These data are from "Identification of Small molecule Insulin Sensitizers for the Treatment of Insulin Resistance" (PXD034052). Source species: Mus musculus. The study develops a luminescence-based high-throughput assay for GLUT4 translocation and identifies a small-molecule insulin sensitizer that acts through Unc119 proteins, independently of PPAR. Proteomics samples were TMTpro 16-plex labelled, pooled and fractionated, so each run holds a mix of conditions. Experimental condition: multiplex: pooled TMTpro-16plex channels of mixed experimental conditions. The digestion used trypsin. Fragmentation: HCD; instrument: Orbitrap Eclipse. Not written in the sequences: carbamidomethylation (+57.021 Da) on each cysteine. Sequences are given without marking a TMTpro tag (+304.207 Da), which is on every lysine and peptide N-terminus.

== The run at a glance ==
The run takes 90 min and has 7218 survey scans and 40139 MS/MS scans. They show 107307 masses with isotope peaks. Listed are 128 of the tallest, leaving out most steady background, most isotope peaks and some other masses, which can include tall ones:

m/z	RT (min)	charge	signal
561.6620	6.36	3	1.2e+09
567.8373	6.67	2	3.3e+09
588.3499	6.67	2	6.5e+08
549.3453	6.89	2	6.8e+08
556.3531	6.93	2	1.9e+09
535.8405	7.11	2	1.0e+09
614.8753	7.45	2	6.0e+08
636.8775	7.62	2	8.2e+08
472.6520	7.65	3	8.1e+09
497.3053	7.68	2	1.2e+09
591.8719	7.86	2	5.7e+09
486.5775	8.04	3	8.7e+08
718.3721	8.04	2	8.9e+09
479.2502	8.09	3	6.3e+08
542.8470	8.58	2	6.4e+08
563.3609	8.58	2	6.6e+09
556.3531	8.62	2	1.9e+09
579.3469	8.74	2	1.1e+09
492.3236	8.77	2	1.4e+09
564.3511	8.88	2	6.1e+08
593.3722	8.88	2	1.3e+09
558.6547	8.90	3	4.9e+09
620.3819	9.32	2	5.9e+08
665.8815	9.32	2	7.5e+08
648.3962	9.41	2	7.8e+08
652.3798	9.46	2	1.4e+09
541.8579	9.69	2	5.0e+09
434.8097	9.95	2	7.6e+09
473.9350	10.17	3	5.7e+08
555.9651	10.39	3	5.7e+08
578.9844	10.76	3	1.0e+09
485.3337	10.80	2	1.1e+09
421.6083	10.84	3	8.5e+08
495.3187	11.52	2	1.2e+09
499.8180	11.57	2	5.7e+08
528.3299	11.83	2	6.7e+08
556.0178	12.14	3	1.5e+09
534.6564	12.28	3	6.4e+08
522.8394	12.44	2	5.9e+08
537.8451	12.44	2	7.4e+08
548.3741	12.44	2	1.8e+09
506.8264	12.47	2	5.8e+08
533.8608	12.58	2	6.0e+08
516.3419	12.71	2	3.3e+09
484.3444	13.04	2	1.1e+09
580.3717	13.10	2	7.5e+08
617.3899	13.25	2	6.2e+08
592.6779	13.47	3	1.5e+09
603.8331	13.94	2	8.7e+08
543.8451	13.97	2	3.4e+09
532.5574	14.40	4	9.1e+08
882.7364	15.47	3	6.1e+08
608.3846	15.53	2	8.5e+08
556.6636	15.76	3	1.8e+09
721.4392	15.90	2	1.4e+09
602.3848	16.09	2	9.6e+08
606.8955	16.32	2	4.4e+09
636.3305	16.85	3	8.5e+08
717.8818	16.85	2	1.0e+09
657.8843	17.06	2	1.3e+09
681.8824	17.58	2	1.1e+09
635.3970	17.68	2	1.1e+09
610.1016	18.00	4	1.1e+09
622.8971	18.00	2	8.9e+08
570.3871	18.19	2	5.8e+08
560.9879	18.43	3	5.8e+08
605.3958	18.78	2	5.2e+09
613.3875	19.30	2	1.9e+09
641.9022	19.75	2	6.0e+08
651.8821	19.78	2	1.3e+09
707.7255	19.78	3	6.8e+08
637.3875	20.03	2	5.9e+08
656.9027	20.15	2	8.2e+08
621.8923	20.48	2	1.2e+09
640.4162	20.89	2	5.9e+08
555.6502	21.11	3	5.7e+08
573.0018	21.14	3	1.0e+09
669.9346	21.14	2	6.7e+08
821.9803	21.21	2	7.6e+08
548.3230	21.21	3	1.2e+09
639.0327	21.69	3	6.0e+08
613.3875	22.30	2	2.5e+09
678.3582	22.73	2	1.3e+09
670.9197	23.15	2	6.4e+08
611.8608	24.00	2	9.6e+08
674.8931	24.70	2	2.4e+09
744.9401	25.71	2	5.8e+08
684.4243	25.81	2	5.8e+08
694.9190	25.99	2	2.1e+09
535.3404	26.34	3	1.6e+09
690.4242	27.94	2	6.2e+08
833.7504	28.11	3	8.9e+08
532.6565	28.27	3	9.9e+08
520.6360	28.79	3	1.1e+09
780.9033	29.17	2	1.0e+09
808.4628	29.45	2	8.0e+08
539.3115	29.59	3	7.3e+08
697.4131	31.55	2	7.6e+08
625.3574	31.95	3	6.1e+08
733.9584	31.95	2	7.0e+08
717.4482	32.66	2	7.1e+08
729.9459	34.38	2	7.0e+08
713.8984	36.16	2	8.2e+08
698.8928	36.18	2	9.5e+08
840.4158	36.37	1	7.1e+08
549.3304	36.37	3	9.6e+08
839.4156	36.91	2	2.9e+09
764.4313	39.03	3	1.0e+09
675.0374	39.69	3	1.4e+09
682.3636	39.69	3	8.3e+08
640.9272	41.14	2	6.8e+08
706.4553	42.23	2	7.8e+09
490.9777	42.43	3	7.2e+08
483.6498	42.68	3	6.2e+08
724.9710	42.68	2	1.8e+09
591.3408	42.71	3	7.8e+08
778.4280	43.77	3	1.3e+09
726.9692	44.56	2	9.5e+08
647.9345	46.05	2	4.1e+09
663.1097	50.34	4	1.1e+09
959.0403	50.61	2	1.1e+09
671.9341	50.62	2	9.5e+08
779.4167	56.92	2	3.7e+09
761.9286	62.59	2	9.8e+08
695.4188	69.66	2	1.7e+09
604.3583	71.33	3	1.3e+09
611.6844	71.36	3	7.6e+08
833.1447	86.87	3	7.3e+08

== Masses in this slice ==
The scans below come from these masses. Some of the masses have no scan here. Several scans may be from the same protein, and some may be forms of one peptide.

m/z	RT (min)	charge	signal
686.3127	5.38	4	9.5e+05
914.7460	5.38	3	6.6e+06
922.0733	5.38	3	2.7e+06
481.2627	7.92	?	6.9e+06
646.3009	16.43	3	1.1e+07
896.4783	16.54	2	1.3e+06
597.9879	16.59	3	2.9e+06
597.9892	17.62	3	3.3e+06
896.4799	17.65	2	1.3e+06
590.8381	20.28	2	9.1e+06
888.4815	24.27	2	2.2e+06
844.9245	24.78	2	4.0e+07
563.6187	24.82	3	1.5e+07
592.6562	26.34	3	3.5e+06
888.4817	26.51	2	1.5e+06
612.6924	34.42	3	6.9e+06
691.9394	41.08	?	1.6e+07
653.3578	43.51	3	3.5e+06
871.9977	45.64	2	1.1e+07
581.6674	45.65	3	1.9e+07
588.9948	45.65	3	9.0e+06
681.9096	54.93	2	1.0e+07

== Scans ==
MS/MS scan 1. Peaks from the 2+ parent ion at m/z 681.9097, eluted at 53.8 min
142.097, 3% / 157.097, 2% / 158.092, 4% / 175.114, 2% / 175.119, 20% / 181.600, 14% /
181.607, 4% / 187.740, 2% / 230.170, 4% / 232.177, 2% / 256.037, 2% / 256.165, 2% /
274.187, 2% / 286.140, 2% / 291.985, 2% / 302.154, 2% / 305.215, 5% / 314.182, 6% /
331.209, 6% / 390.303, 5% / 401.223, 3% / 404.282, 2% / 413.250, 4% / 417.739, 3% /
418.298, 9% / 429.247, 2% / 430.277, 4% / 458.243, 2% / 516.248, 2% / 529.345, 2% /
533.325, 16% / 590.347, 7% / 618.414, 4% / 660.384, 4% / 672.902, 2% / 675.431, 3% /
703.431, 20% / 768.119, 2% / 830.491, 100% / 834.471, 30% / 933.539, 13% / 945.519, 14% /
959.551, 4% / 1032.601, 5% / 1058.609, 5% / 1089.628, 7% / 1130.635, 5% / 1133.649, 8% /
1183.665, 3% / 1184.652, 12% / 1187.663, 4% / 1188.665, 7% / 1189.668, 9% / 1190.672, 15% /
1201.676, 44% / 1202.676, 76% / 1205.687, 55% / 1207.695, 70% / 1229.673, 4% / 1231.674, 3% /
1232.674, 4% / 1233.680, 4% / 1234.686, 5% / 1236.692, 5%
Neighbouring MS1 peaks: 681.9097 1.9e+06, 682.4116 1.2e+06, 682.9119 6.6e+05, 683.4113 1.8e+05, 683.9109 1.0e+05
Marked peaks: {"int. VG": 157.097, "y1-NH3": 158.092, "y1": 175.119, "int. VVG": 256.165, "y2": 274.187, "int. DGL": 286.140, "int. GLM": 302.154, "intact tag": 305.215, "y3-NH3": 314.182, "y3": 331.209, "a1": 390.303, "int. GLMV": 401.223, "y4-NH3": 413.250, "b1": 418.298, "y4": 430.277, "y5": 529.345, "b2": 533.325, "b3": 590.347, "y6": 660.384, "prec-H2O++": 672.902, "a4": 675.431, "b4": 703.431, "y8": 830.491, "b5": 834.471, "b6": 933.539, "y9": 945.519, "b7": 1032.601, "b8": 1089.628}
Proposed peptide: LDGLMVVGVR 99%
Source protein: Disco-interacting protein 2 homolog A (Dip2a, Q8BWT5)

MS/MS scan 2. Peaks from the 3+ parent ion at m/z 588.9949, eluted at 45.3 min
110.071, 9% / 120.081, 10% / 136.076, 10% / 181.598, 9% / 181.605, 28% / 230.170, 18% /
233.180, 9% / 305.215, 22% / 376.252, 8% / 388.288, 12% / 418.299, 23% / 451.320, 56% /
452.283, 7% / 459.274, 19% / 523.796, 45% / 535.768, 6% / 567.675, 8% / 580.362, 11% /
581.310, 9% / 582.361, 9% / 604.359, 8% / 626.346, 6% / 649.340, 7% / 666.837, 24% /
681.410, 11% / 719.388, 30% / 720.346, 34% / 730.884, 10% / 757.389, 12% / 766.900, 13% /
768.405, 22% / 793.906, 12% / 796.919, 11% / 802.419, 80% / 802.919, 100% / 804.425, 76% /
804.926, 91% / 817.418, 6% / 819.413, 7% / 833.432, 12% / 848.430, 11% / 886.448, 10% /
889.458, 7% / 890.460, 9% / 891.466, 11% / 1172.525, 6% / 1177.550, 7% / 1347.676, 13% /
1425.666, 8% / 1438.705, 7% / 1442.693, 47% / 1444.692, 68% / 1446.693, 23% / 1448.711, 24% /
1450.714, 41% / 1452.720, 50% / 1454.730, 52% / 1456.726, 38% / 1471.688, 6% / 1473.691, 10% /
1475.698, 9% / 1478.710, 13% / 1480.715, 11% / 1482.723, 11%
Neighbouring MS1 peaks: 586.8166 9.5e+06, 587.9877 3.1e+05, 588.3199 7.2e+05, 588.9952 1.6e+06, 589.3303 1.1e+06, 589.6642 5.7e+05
Marked peaks: no ion series assigned
Proposed peptide: no peptide assigned

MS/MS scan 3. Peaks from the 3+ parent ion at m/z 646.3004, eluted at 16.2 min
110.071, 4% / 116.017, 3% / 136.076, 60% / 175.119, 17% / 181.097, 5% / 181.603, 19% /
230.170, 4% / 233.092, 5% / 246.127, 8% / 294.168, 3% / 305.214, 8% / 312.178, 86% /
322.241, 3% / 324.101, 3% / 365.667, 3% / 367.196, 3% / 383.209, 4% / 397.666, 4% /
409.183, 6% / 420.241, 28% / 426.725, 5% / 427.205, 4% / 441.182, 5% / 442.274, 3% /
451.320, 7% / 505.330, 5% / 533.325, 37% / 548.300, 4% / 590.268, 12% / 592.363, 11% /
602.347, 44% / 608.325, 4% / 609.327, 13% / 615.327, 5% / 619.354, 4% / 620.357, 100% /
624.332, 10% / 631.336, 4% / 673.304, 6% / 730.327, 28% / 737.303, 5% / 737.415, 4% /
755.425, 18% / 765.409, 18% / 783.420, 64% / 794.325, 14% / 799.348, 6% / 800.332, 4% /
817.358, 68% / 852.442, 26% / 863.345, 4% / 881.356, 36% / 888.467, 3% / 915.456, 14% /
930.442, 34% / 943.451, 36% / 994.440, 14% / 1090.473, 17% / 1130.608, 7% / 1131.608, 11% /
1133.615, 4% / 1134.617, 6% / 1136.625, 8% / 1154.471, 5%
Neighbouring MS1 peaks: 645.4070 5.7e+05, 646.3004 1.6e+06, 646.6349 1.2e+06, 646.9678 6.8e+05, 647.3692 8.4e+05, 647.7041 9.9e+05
Marked peaks: {"imm. H": 110.071, "imm. Y": 136.076, "y1": 175.119, "y2-H2O": 294.168, "intact tag": 305.214, "y2": 312.178, "int. YC": 324.101, "y6-CH4SO++": 365.667, "y6++": 397.666, "y7-CH4SO++": 409.183, "b1": 420.241, "y3": 427.205, "y7++": 441.182, "a2": 505.330, "b2": 533.325, "y4": 590.268, "a3": 592.363, "b3-H2O": 602.347, "b3": 620.357, "y5-CH4SO": 673.304, "y6-CH4SO": 730.327, "y5": 737.303, "a4": 755.425, "b4-H2O": 765.409, "b4": 783.420, "y6": 794.325, "y7-CH4SO": 817.358, "y7-H2O": 863.345, "y7": 881.356, "a5": 915.456, "y8-CH4SO": 930.442, "b5": 943.451, "y8": 994.440, "y9-CH4SO": 1090.473, "y9": 1154.471}
Proposed peptide: DLSYCLSGM(ox)YDHR 99%
Source protein: Heterogeneous nuclear ribonucleoprotein F (Hnrnpf, Q9Z2X1)

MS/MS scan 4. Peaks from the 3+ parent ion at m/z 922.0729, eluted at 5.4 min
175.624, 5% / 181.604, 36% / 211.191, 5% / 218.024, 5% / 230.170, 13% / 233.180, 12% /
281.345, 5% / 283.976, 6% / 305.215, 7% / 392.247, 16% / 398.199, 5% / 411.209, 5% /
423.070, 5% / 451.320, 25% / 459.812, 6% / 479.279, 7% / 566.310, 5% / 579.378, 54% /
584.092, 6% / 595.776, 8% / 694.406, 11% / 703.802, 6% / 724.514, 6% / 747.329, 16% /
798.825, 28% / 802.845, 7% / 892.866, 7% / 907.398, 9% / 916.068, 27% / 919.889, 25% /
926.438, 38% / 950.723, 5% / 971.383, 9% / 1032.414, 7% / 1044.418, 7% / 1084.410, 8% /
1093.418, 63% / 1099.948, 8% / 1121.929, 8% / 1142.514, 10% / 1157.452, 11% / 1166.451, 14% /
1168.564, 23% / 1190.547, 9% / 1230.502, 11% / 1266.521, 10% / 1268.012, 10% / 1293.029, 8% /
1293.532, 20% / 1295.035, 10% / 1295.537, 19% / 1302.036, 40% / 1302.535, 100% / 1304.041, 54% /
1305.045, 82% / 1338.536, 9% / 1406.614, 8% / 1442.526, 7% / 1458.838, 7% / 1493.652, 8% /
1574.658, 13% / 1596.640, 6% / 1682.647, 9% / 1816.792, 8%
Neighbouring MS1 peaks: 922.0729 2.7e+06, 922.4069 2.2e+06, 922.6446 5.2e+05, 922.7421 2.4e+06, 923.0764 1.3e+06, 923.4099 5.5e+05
Marked peaks: {"intact tag": 305.215, "b1": 392.247, "y1": 451.320, "b2": 479.279, "b3": 566.310, "y3": 579.378, "y4": 694.406, "y11++": 747.329, "y12-H2O++": 802.845, "prec-H2O+++": 916.068, "y14++": 919.889, "b7": 926.438, "y18++": 1099.948, "b9": 1142.514, "y8": 1168.564, "y10": 1406.614, "y11": 1493.652, "b13": 1596.640}
Proposed peptide: SSSGSTDSEESTDSEEEDGAK and a sodium ion in place of a proton (+21.982 Da), position not fixed by the fragments 90%
Source protein: Serine/threonine-protein phosphatase 6 regulatory subunit 3 (Ppp6r3, Q922D4)

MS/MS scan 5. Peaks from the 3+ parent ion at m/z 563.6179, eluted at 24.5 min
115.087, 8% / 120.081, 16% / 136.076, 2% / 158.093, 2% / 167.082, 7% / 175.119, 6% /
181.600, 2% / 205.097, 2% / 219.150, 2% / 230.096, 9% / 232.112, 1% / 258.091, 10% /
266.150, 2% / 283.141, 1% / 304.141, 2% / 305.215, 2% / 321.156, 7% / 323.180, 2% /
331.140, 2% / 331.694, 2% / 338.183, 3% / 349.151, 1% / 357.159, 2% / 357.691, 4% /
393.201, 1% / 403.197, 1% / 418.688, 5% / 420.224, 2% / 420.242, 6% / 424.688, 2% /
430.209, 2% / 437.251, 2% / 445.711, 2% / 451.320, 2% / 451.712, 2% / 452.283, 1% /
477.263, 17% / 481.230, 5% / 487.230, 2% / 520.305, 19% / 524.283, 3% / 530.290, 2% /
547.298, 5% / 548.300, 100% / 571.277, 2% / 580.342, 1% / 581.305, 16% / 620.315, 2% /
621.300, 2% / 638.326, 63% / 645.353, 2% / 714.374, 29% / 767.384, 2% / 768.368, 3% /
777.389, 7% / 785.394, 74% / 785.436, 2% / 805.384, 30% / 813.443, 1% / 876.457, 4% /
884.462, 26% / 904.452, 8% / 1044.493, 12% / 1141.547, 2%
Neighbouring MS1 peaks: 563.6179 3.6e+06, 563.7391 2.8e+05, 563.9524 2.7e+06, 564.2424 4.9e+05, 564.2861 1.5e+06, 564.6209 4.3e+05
Marked peaks: {"imm. F": 120.081, "imm. Y": 136.076, "y1-NH3": 158.093, "y1": 175.119, "int. FG": 205.097, "int. PC-CO": 230.096, "int. PC": 258.091, "intact tag": 305.215, "y2-NH3": 321.156, "y2": 338.183, "int. FGGS": 349.151, "int. PCV": 357.159, "y7++": 393.201, "y3-NH3": 420.224, "b1": 420.242, "y3": 437.251, "b2": 477.263, "a3": 520.305, "y4": 524.283, "b3-H2O": 530.290, "b3": 548.300, "y10++": 571.277, "y5": 581.305, "y6-H2O": 620.315, "y6-NH3": 621.300, "y6": 638.326, "b4": 645.353, "y7-H2O": 767.384, "y7-NH3": 768.368, "a5": 777.389, "y7": 785.394, "b5": 805.384, "a6": 876.457, "y8": 884.462, "b6": 904.452, "y9": 1044.493, "y10": 1141.547}
Proposed peptide: DGAPCVFGGSVYR 99%
Source protein: CCN family member 2 (Ccn2, P29268)

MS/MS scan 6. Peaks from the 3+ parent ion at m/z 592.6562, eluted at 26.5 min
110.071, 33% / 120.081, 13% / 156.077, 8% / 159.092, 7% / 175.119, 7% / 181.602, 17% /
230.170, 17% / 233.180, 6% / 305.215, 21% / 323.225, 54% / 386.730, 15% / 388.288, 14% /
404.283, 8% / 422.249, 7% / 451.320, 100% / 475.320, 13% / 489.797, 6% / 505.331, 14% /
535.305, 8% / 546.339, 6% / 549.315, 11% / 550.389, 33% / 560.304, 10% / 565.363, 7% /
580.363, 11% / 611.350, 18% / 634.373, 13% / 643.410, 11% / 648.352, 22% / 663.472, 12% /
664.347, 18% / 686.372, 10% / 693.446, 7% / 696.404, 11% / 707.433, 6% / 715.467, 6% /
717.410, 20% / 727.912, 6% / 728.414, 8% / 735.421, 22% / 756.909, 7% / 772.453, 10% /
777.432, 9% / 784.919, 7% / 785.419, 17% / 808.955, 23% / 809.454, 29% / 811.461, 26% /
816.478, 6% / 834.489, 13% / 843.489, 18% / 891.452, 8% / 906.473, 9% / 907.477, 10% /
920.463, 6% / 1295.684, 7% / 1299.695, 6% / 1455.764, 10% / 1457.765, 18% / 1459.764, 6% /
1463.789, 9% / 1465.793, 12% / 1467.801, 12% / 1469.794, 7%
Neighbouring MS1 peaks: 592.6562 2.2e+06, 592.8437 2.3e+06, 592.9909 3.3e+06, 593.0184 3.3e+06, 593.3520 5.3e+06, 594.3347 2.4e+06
Marked peaks: {"intact tag": 305.215, "b1": 404.283, "y1": 451.320, "b2": 505.331, "b3": 634.373, "y4": 696.404, "b4-H2O": 717.410, "b4": 735.421, "b5-H2O": 816.478, "b5": 834.489}
Proposed peptide: VTETVMN(deam)GGMK 90%
Source protein: Serine/threonine-protein phosphatase 6 regulatory subunit 3 (Ppp6r3, Q922D4)

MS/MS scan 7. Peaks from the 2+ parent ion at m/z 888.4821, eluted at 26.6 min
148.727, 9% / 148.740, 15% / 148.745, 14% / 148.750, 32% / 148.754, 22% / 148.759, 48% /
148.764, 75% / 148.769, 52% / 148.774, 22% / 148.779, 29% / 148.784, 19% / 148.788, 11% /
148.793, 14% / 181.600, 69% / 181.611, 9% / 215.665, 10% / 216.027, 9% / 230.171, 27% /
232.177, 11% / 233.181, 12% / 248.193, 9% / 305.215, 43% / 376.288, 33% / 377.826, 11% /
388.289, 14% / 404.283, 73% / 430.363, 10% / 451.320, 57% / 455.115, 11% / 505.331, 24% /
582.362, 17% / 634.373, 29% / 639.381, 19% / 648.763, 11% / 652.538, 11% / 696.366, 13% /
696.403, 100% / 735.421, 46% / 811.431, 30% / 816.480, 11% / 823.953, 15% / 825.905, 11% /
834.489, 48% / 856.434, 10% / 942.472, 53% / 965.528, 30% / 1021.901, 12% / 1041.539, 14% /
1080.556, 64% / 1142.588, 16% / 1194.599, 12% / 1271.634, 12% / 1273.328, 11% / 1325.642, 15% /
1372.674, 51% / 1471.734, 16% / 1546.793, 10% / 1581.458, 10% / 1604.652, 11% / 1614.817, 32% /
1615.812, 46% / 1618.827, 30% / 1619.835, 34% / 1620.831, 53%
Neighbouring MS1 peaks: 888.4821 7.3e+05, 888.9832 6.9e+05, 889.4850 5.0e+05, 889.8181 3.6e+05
Same neutral mass as scan 6, at another charge and at about the same time. The peaks in common include that scan's b1, b2, b3, b4, b5, y1 and y4.
Marked peaks: {"intact tag": 305.215, "a1": 376.288, "b1": 404.283, "y1": 451.320, "b2": 505.331, "y2": 582.362, "b3": 634.373, "y3": 639.381, "y4": 696.403, "b4": 735.421, "y5": 811.431, "b5-H2O": 816.480, "b5": 834.489, "y6": 942.472, "b6": 965.528, "y7": 1041.539, "b7": 1080.556, "y8": 1142.588, "b9": 1194.599, "y9": 1271.634, "b10": 1325.642, "y10": 1372.674}
Proposed peptide: VTETVMN(deam)GGMK 99%
Source protein: Serine/threonine-protein phosphatase 6 regulatory subunit 3 (Ppp6r3, Q922D4)

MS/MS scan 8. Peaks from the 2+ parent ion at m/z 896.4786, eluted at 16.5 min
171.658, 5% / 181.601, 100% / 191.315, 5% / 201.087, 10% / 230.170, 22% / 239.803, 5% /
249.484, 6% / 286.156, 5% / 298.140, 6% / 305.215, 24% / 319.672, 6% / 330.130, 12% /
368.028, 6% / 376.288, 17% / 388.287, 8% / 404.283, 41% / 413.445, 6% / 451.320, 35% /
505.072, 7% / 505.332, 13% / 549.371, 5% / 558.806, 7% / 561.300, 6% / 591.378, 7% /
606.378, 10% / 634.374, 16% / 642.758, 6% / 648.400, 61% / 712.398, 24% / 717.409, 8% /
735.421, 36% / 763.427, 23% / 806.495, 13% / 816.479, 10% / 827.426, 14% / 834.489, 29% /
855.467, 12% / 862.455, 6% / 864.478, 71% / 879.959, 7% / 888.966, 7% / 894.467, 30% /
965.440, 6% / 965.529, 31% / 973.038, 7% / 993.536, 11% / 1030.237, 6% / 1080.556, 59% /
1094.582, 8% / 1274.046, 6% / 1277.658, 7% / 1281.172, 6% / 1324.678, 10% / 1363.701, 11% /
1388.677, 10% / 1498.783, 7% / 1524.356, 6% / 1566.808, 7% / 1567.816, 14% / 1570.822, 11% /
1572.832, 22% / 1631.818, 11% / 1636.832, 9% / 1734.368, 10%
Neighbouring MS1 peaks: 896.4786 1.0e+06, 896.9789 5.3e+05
Relative to scan 7, the neutral mass is about 15.99 Da heavier. The peaks in common include that scan's b1, b2, b3, b4, b5, b6, b7 and y1. Shifted by that mass: scan 7's y4 to 712.398, y5 to 827.426, y10 to 1388.677.
Marked peaks: {"intact tag": 305.215, "a1": 376.288, "b1": 404.283, "y1": 451.320, "b2": 505.332, "y3-CH4SO": 591.378, "a3": 606.378, "b3": 634.374, "y4-CH4SO": 648.400, "y4": 712.398, "b4-H2O": 717.409, "b4": 735.421, "y5-CH4SO": 763.427, "a5": 806.495, "b5-H2O": 816.479, "y5": 827.426, "b5": 834.489, "prec-CH4SO++": 864.478, "y6-CH4SO": 894.467, "b6": 965.529, "y7-CH4SO": 993.536, "b7": 1080.556, "y8-CH4SO": 1094.582, "y10-CH4SO": 1324.678, "y10": 1388.677}
Proposed peptide: VTETVMN(deam)GGM(ox)K 99%
Source protein: Serine/threonine-protein phosphatase 6 regulatory subunit 3 (Ppp6r3, Q922D4)

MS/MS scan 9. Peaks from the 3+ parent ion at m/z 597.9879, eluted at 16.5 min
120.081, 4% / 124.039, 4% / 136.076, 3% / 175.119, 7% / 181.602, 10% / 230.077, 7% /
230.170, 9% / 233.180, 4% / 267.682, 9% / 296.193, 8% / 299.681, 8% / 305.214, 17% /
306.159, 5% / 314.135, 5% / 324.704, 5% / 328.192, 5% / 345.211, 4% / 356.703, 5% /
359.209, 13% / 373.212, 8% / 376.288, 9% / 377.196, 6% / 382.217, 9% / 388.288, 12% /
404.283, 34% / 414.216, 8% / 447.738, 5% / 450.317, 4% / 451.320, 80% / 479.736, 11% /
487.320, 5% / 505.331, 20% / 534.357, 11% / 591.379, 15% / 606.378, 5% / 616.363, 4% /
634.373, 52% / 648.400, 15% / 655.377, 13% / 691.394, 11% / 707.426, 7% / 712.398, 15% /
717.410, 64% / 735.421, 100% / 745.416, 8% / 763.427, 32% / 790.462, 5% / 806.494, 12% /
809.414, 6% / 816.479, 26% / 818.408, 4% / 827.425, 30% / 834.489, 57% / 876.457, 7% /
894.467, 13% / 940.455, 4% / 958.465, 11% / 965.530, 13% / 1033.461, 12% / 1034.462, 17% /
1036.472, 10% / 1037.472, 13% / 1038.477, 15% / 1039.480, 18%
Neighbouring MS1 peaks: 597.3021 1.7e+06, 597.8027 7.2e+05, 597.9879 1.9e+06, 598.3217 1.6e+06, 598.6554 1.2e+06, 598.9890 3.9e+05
The same neutral mass as scan 8, at another charge and at about the same time. Shared peaks include that scan's b2, b3, b4, b5, b6, y1, y4 and y5.
Marked peaks: {"int. N(deam)GG": 230.077, "y2-CH4SO++": 267.682, "y3-CH4SO++": 296.193, "y2++": 299.681, "intact tag": 305.214, "y4-CH4SO++": 324.704, "y3++": 328.192, "y4++": 356.703, "a1": 376.288, "y5-CH4SO++": 382.217, "b1": 404.283, "y5++": 414.216, "y6-CH4SO++": 447.738, "y1": 451.320, "y6++": 479.736, "b2-H2O": 487.320, "b2": 505.331, "y2-CH4SO": 534.357, "y3-CH4SO": 591.379, "a3": 606.378, "b3-H2O": 616.363, "b3": 634.373, "y4-CH4SO": 648.400, "y3": 655.377, "a4": 707.426, "y4": 712.398, "b4-H2O": 717.410, "b4": 735.421, "y5-CH4SO": 763.427, "a5": 806.494, "b5-H2O": 816.479, "y5": 827.425, "b5": 834.489, "y6-CH4SO": 894.467, "y6": 958.465, "b6": 965.530}
Proposed peptide: VTETVMN(deam)GGM(ox)K 99%
Source protein: Serine/threonine-protein phosphatase 6 regulatory subunit 3 (Ppp6r3, Q922D4)

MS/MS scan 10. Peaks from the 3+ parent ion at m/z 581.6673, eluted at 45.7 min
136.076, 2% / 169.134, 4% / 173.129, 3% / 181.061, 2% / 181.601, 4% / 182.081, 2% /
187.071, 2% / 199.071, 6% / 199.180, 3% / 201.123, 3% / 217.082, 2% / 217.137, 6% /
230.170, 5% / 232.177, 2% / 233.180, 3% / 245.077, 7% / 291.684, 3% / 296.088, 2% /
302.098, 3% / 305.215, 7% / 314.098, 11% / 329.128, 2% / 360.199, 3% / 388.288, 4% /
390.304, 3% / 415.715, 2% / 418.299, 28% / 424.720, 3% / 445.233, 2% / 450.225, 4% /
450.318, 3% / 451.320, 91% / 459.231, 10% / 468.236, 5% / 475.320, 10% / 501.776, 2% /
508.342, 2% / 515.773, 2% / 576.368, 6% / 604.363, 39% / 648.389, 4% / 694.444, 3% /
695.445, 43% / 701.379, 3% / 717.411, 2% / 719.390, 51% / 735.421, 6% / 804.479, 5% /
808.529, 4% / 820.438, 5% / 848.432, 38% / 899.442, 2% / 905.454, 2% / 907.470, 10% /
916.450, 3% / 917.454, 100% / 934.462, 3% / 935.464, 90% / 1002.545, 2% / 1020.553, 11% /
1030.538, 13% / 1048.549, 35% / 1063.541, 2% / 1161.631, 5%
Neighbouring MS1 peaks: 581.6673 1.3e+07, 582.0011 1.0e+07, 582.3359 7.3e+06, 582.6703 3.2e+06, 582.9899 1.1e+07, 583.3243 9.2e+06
Marked peaks: {"int. SL-CO": 173.129, "int. GE": 187.071, "int. ES-H2O": 199.071, "int. SL": 201.123, "int. ES": 217.082, "int. ED": 245.077, "y2++": 291.684, "int. GED": 302.098, "intact tag": 305.215, "a1": 390.304, "b1": 418.299, "y1": 451.320, "b2": 475.320, "a3": 576.368, "b3": 604.363, "y3": 695.445, "b4-H2O": 701.379, "b4": 719.390, "y4": 808.529, "a5": 820.438, "b5": 848.432, "a6": 907.470, "b6-H2O": 917.454, "b6": 935.464, "a7": 1020.553, "b7-H2O": 1030.538, "b7": 1048.549, "b8": 1161.631}
Proposed peptide: LGEDESLLMK 99%
Source protein: Serine/threonine-protein phosphatase 6 regulatory subunit 3 (Ppp6r3, Q922D4)

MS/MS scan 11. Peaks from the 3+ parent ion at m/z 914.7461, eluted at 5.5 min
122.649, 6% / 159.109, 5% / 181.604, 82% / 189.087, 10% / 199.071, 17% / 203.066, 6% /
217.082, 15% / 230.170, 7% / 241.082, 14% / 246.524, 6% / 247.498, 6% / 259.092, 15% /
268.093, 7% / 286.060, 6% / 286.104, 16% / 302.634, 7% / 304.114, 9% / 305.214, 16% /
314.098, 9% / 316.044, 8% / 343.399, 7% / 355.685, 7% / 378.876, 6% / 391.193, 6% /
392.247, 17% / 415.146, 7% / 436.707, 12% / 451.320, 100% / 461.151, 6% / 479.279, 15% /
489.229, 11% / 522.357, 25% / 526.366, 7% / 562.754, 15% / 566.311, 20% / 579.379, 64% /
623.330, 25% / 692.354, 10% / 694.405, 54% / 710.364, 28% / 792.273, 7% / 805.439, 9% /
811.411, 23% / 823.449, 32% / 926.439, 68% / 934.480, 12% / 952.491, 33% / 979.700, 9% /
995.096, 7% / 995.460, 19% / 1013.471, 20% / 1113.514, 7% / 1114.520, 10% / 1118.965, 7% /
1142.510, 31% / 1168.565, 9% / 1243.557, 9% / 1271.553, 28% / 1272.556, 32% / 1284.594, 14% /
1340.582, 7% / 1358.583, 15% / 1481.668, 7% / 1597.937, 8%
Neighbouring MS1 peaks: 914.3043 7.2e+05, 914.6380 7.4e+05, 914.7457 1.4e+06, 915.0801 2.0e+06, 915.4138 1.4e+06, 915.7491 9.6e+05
Relative to scan 4, the neutral mass is about 21.98 Da lighter. Recurring here: scan 4's b2, b3, b7, b9, y1, y3, y4 and y8.
Marked peaks: {"int. ST": 189.087, "int. TD-H2O": 199.071, "int. DS": 203.066, "int. TD": 217.082, "int. EE-H2O": 241.082, "int. EE": 259.092, "int. STD-H2O": 286.104, "int. STD": 304.114, "intact tag": 305.214, "b1": 392.247, "y1": 451.320, "int. DSEE": 461.151, "b2": 479.279, "y2": 522.357, "b3": 566.311, "y3": 579.379, "b4": 623.330, "b5-H2O": 692.354, "y4": 694.405, "b5": 710.364, "y5-H2O": 805.439, "b6": 811.411, "y5": 823.449, "b7": 926.439, "y6-H2O": 934.480, "y6": 952.491, "b8-H2O": 995.460, "b8": 1013.471, "a9": 1114.520, "b9": 1142.510, "y8": 1168.565, "a10": 1243.557, "b10": 1271.553, "b10 M+1": 1272.556, "b11-H2O": 1340.582, "b11": 1358.583}
Proposed peptide: SSSGSTDSEESTDSEEEDGAK 99%
Source protein: Serine/threonine-protein phosphatase 6 regulatory subunit 3 (Ppp6r3, Q922D4)

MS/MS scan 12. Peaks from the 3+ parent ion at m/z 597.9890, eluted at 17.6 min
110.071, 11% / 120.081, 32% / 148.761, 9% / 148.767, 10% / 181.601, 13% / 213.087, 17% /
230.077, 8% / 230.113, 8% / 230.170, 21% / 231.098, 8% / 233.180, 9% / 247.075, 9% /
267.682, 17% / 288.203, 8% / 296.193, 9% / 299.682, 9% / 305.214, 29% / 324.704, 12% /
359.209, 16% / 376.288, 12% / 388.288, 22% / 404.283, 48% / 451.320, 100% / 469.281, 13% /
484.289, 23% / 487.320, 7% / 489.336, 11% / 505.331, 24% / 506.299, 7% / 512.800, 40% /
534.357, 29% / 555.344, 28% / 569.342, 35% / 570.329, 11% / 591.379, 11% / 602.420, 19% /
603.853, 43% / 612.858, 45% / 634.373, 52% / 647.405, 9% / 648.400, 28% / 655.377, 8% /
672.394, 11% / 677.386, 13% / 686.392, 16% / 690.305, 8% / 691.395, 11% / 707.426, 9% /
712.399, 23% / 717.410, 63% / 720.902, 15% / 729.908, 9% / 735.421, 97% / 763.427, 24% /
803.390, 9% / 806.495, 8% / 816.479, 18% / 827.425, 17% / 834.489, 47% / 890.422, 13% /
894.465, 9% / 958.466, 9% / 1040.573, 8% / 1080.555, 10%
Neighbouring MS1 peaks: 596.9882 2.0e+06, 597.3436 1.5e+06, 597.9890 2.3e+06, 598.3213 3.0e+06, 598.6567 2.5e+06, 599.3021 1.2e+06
The same neutral mass as scan 8, at another charge. Recurring here: scan 8's b2, b3, b4, b5, b7, y1, y4 and y5.
Marked peaks: {"int. TE-H2O": 213.087, "int. N(deam)GG": 230.077, "int. TE": 231.098, "int. MN(deam)": 247.075, "y2-CH4SO++": 267.682, "y2++": 299.682, "intact tag": 305.214, "a1": 376.288, "b1": 404.283, "y1": 451.320, "b2-H2O": 487.320, "b2": 505.331, "y2-CH4SO": 534.357, "y3-CH4SO": 591.379, "b3": 634.373, "y4-CH4SO": 648.400, "y3": 655.377, "a4": 707.426, "y4": 712.399, "b4-H2O": 717.410, "b4": 735.421, "y5-CH4SO": 763.427, "a5": 806.495, "b5-H2O": 816.479, "y5": 827.425, "b5": 834.489, "y6-CH4SO": 894.465, "y6": 958.466, "b7": 1080.555}
Proposed peptide: VTETVMN(deam)GGM(ox)K 99%
Source protein: Serine/threonine-protein phosphatase 6 regulatory subunit 3 (Ppp6r3, Q922D4)

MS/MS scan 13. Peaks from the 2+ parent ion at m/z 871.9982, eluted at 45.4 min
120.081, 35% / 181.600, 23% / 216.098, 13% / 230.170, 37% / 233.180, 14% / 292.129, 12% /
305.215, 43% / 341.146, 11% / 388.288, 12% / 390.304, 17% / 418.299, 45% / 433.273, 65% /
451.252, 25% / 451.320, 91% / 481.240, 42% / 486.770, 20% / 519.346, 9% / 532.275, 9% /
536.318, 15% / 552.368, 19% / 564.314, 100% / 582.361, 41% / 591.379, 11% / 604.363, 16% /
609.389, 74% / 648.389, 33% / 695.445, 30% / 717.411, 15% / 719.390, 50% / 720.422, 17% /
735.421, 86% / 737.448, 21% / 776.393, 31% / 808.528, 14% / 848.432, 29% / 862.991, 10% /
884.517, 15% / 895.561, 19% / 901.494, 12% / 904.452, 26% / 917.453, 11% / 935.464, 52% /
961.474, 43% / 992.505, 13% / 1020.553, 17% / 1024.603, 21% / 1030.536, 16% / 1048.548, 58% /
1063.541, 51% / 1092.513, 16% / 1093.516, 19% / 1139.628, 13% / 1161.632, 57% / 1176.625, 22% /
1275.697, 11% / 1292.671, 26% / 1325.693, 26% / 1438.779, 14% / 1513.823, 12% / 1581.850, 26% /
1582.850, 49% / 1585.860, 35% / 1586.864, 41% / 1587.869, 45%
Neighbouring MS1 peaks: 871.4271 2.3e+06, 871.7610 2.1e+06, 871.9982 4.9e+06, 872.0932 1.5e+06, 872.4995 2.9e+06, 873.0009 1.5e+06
The same neutral mass as scan 10, in a different charge state and at about the same time. Shared peaks include that scan's b4, b5, b6, b7, b8, y1, y3 and y4.
Marked peaks: {"intact tag": 305.215, "a1": 390.304, "b1": 418.299, "y1": 451.320, "y2": 582.361, "b3": 604.363, "y3": 695.445, "b4": 719.390, "y4": 808.528, "b5": 848.432, "prec-H2O++": 862.991, "y5": 895.561, "b6-H2O": 917.453, "b6": 935.464, "a7": 1020.553, "y6": 1024.603, "b7-H2O": 1030.536, "b7": 1048.548, "y7": 1139.628, "b8": 1161.632, "b9": 1292.671, "y9": 1325.693}
Proposed peptide: LGEDESLLMK 99%
Source protein: Serine/threonine-protein phosphatase 6 regulatory subunit 3 (Ppp6r3, Q922D4)

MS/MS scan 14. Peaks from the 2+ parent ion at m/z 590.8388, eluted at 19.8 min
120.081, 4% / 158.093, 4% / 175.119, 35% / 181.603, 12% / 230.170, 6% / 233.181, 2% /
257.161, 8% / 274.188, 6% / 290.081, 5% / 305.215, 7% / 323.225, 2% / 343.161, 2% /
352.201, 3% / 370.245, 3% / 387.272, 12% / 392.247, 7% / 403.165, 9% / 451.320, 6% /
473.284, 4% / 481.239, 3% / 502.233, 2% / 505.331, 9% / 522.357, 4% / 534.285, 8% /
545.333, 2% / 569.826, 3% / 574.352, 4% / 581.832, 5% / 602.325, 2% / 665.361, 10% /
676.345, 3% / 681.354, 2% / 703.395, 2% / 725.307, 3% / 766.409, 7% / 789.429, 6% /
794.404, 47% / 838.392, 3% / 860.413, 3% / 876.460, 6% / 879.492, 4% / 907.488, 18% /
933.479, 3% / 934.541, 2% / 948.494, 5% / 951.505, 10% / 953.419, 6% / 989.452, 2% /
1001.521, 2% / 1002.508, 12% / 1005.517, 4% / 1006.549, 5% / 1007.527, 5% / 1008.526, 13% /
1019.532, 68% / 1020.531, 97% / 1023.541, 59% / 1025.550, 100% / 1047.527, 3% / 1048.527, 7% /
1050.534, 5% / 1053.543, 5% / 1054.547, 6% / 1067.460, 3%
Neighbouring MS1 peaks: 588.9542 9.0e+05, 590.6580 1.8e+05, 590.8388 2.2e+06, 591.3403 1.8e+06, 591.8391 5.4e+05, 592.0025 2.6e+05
Marked peaks: {"y1-NH3": 158.093, "y1": 175.119, "y2-NH3": 257.161, "y2": 274.188, "intact tag": 305.215, "y3-NH3": 370.245, "y3": 387.272, "b1": 392.247, "int. LCE": 403.165, "int. CEIV": 502.233, "b2": 505.331, "prec-H2O++": 581.832, "b3": 665.361, "y5": 676.345, "a4": 766.409, "y6": 789.429, "b4": 794.404, "a5": 879.492, "b5": 907.488, "b6": 1006.549}
Proposed peptide: SLCEIVR 99%
Source protein: Serine/threonine-protein phosphatase 6 regulatory subunit 3 (Ppp6r3, Q922D4)

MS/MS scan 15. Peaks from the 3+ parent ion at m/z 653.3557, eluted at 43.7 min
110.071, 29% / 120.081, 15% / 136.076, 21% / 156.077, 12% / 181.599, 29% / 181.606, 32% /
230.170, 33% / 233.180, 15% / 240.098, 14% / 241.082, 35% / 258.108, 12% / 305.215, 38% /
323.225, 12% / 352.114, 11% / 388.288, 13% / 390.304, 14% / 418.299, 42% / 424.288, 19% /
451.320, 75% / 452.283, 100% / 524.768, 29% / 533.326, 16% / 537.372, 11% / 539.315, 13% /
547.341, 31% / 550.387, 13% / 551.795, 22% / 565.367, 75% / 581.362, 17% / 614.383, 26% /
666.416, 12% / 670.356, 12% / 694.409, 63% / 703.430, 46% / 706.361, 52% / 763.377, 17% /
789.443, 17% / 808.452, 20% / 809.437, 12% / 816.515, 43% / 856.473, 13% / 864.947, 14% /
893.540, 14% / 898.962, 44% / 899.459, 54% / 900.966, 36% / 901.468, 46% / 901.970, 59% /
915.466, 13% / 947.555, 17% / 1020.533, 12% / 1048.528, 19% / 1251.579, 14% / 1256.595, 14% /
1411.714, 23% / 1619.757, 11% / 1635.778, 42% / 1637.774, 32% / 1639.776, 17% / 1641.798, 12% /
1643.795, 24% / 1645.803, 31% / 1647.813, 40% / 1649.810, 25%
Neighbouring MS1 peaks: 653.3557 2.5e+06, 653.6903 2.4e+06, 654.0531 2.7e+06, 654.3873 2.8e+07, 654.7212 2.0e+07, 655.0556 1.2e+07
Marked peaks: {"intact tag": 305.215, "a1": 390.304, "b1": 418.299, "y1": 451.320, "b2": 547.341, "y6++": 551.795, "y9++": 706.361, "b5": 856.473, "y9": 1411.714}
Proposed peptide: IEPPDNSELWK and a sodium ion in place of a proton (+21.982 Da), position not fixed by the fragments 25%
Source protein: Nuclear receptor coactivator 7 (Ncoa7, Q6DFV7), if the peptide is right

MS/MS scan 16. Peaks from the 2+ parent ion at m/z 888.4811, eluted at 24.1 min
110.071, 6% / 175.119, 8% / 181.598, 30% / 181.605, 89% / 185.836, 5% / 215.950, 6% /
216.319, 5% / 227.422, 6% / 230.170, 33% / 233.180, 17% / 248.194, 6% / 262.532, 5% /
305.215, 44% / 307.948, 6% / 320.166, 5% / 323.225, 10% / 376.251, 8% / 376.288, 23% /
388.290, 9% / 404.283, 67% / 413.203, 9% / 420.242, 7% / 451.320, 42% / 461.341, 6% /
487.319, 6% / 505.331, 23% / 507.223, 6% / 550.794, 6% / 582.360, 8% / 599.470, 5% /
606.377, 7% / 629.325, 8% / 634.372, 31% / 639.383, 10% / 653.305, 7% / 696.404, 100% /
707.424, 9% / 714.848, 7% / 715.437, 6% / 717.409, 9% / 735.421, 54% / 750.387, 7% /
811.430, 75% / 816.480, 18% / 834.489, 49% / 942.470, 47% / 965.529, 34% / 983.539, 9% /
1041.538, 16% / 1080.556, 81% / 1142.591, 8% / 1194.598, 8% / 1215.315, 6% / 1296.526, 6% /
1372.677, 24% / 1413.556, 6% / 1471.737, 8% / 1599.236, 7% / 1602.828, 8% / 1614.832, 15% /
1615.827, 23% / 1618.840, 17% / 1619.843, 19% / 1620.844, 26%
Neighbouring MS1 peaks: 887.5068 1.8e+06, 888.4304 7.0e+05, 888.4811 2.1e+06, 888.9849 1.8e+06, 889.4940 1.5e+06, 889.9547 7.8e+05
Same neutral mass as scan 6, at another charge, but 2 min earlier. Shared peaks include that scan's b1, b2, b3, b4, b5, y1 and y4.
Marked peaks: {"intact tag": 305.215, "a1": 376.288, "b1": 404.283, "y1": 451.320, "b2-H2O": 487.319, "b2": 505.331, "y2": 582.360, "a3": 606.377, "b3": 634.372, "y3": 639.383, "y4": 696.404, "a4": 707.424, "b4-H2O": 717.409, "b4": 735.421, "y5": 811.430, "b5-H2O": 816.480, "b5": 834.489, "y6": 942.470, "b6": 965.529, "y7": 1041.538, "b7": 1080.556, "y8": 1142.591, "b9": 1194.598, "y10": 1372.677}
Proposed peptide: VTETVMN(deam)GGMK 99%
Source protein: Serine/threonine-protein phosphatase 6 regulatory subunit 3 (Ppp6r3, Q922D4)

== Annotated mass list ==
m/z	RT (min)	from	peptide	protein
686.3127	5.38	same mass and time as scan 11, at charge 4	SSSGSTDSEESTDSEEEDGAK	Ppp6r3
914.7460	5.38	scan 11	SSSGSTDSEESTDSEEEDGAK	Ppp6r3
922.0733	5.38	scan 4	SSSGSTDSEESTDSEEEDGAK and a sodium ion in place of a proton (+21.982 Da), position not fixed by the fragments	Ppp6r3
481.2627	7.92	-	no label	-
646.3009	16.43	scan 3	DLSYCLSGM(ox)YDHR	Hnrnpf
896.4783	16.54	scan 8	VTETVMN(deam)GGM(ox)K	Ppp6r3
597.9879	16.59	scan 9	VTETVMN(deam)GGM(ox)K	Ppp6r3
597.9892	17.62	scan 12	VTETVMN(deam)GGM(ox)K	Ppp6r3
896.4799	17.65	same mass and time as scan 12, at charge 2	VTETVMN(deam)GGM(ox)K	Ppp6r3
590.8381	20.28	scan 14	SLCEIVR	Ppp6r3
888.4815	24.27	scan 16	VTETVMN(deam)GGMK	Ppp6r3
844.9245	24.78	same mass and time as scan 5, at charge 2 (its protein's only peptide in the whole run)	DGAPCVFGGSVYR	Ccn2 (rests on one peptide)
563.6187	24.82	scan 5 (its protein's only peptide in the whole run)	DGAPCVFGGSVYR	Ccn2 (rests on one peptide)
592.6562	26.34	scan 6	VTETVMN(deam)GGMK	Ppp6r3
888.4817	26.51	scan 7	VTETVMN(deam)GGMK	Ppp6r3
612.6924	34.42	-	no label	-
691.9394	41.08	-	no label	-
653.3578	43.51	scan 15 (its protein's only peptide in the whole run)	IEPPDNSELWK plus a sodium ion in place of a proton (+21.982 Da), site not determined (only a guess)	Ncoa7, if the peptide is right (rests on one peptide)
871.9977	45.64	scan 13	LGEDESLLMK	Ppp6r3
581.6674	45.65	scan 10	LGEDESLLMK	Ppp6r3
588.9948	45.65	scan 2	no label	-
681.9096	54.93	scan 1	LDGLMVVGVR	Dip2a

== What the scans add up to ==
- Scans 4, 6, 7, 8, 9, 10, 11, 12, 13, 14 and 16: 4 peptides of Serine/threonine-protein phosphatase 6 regulatory subunit 3 (Ppp6r3, Q922D4). These scans cover residues 96-105, 214-220, 609-629 and 760-770 of its 844 residues.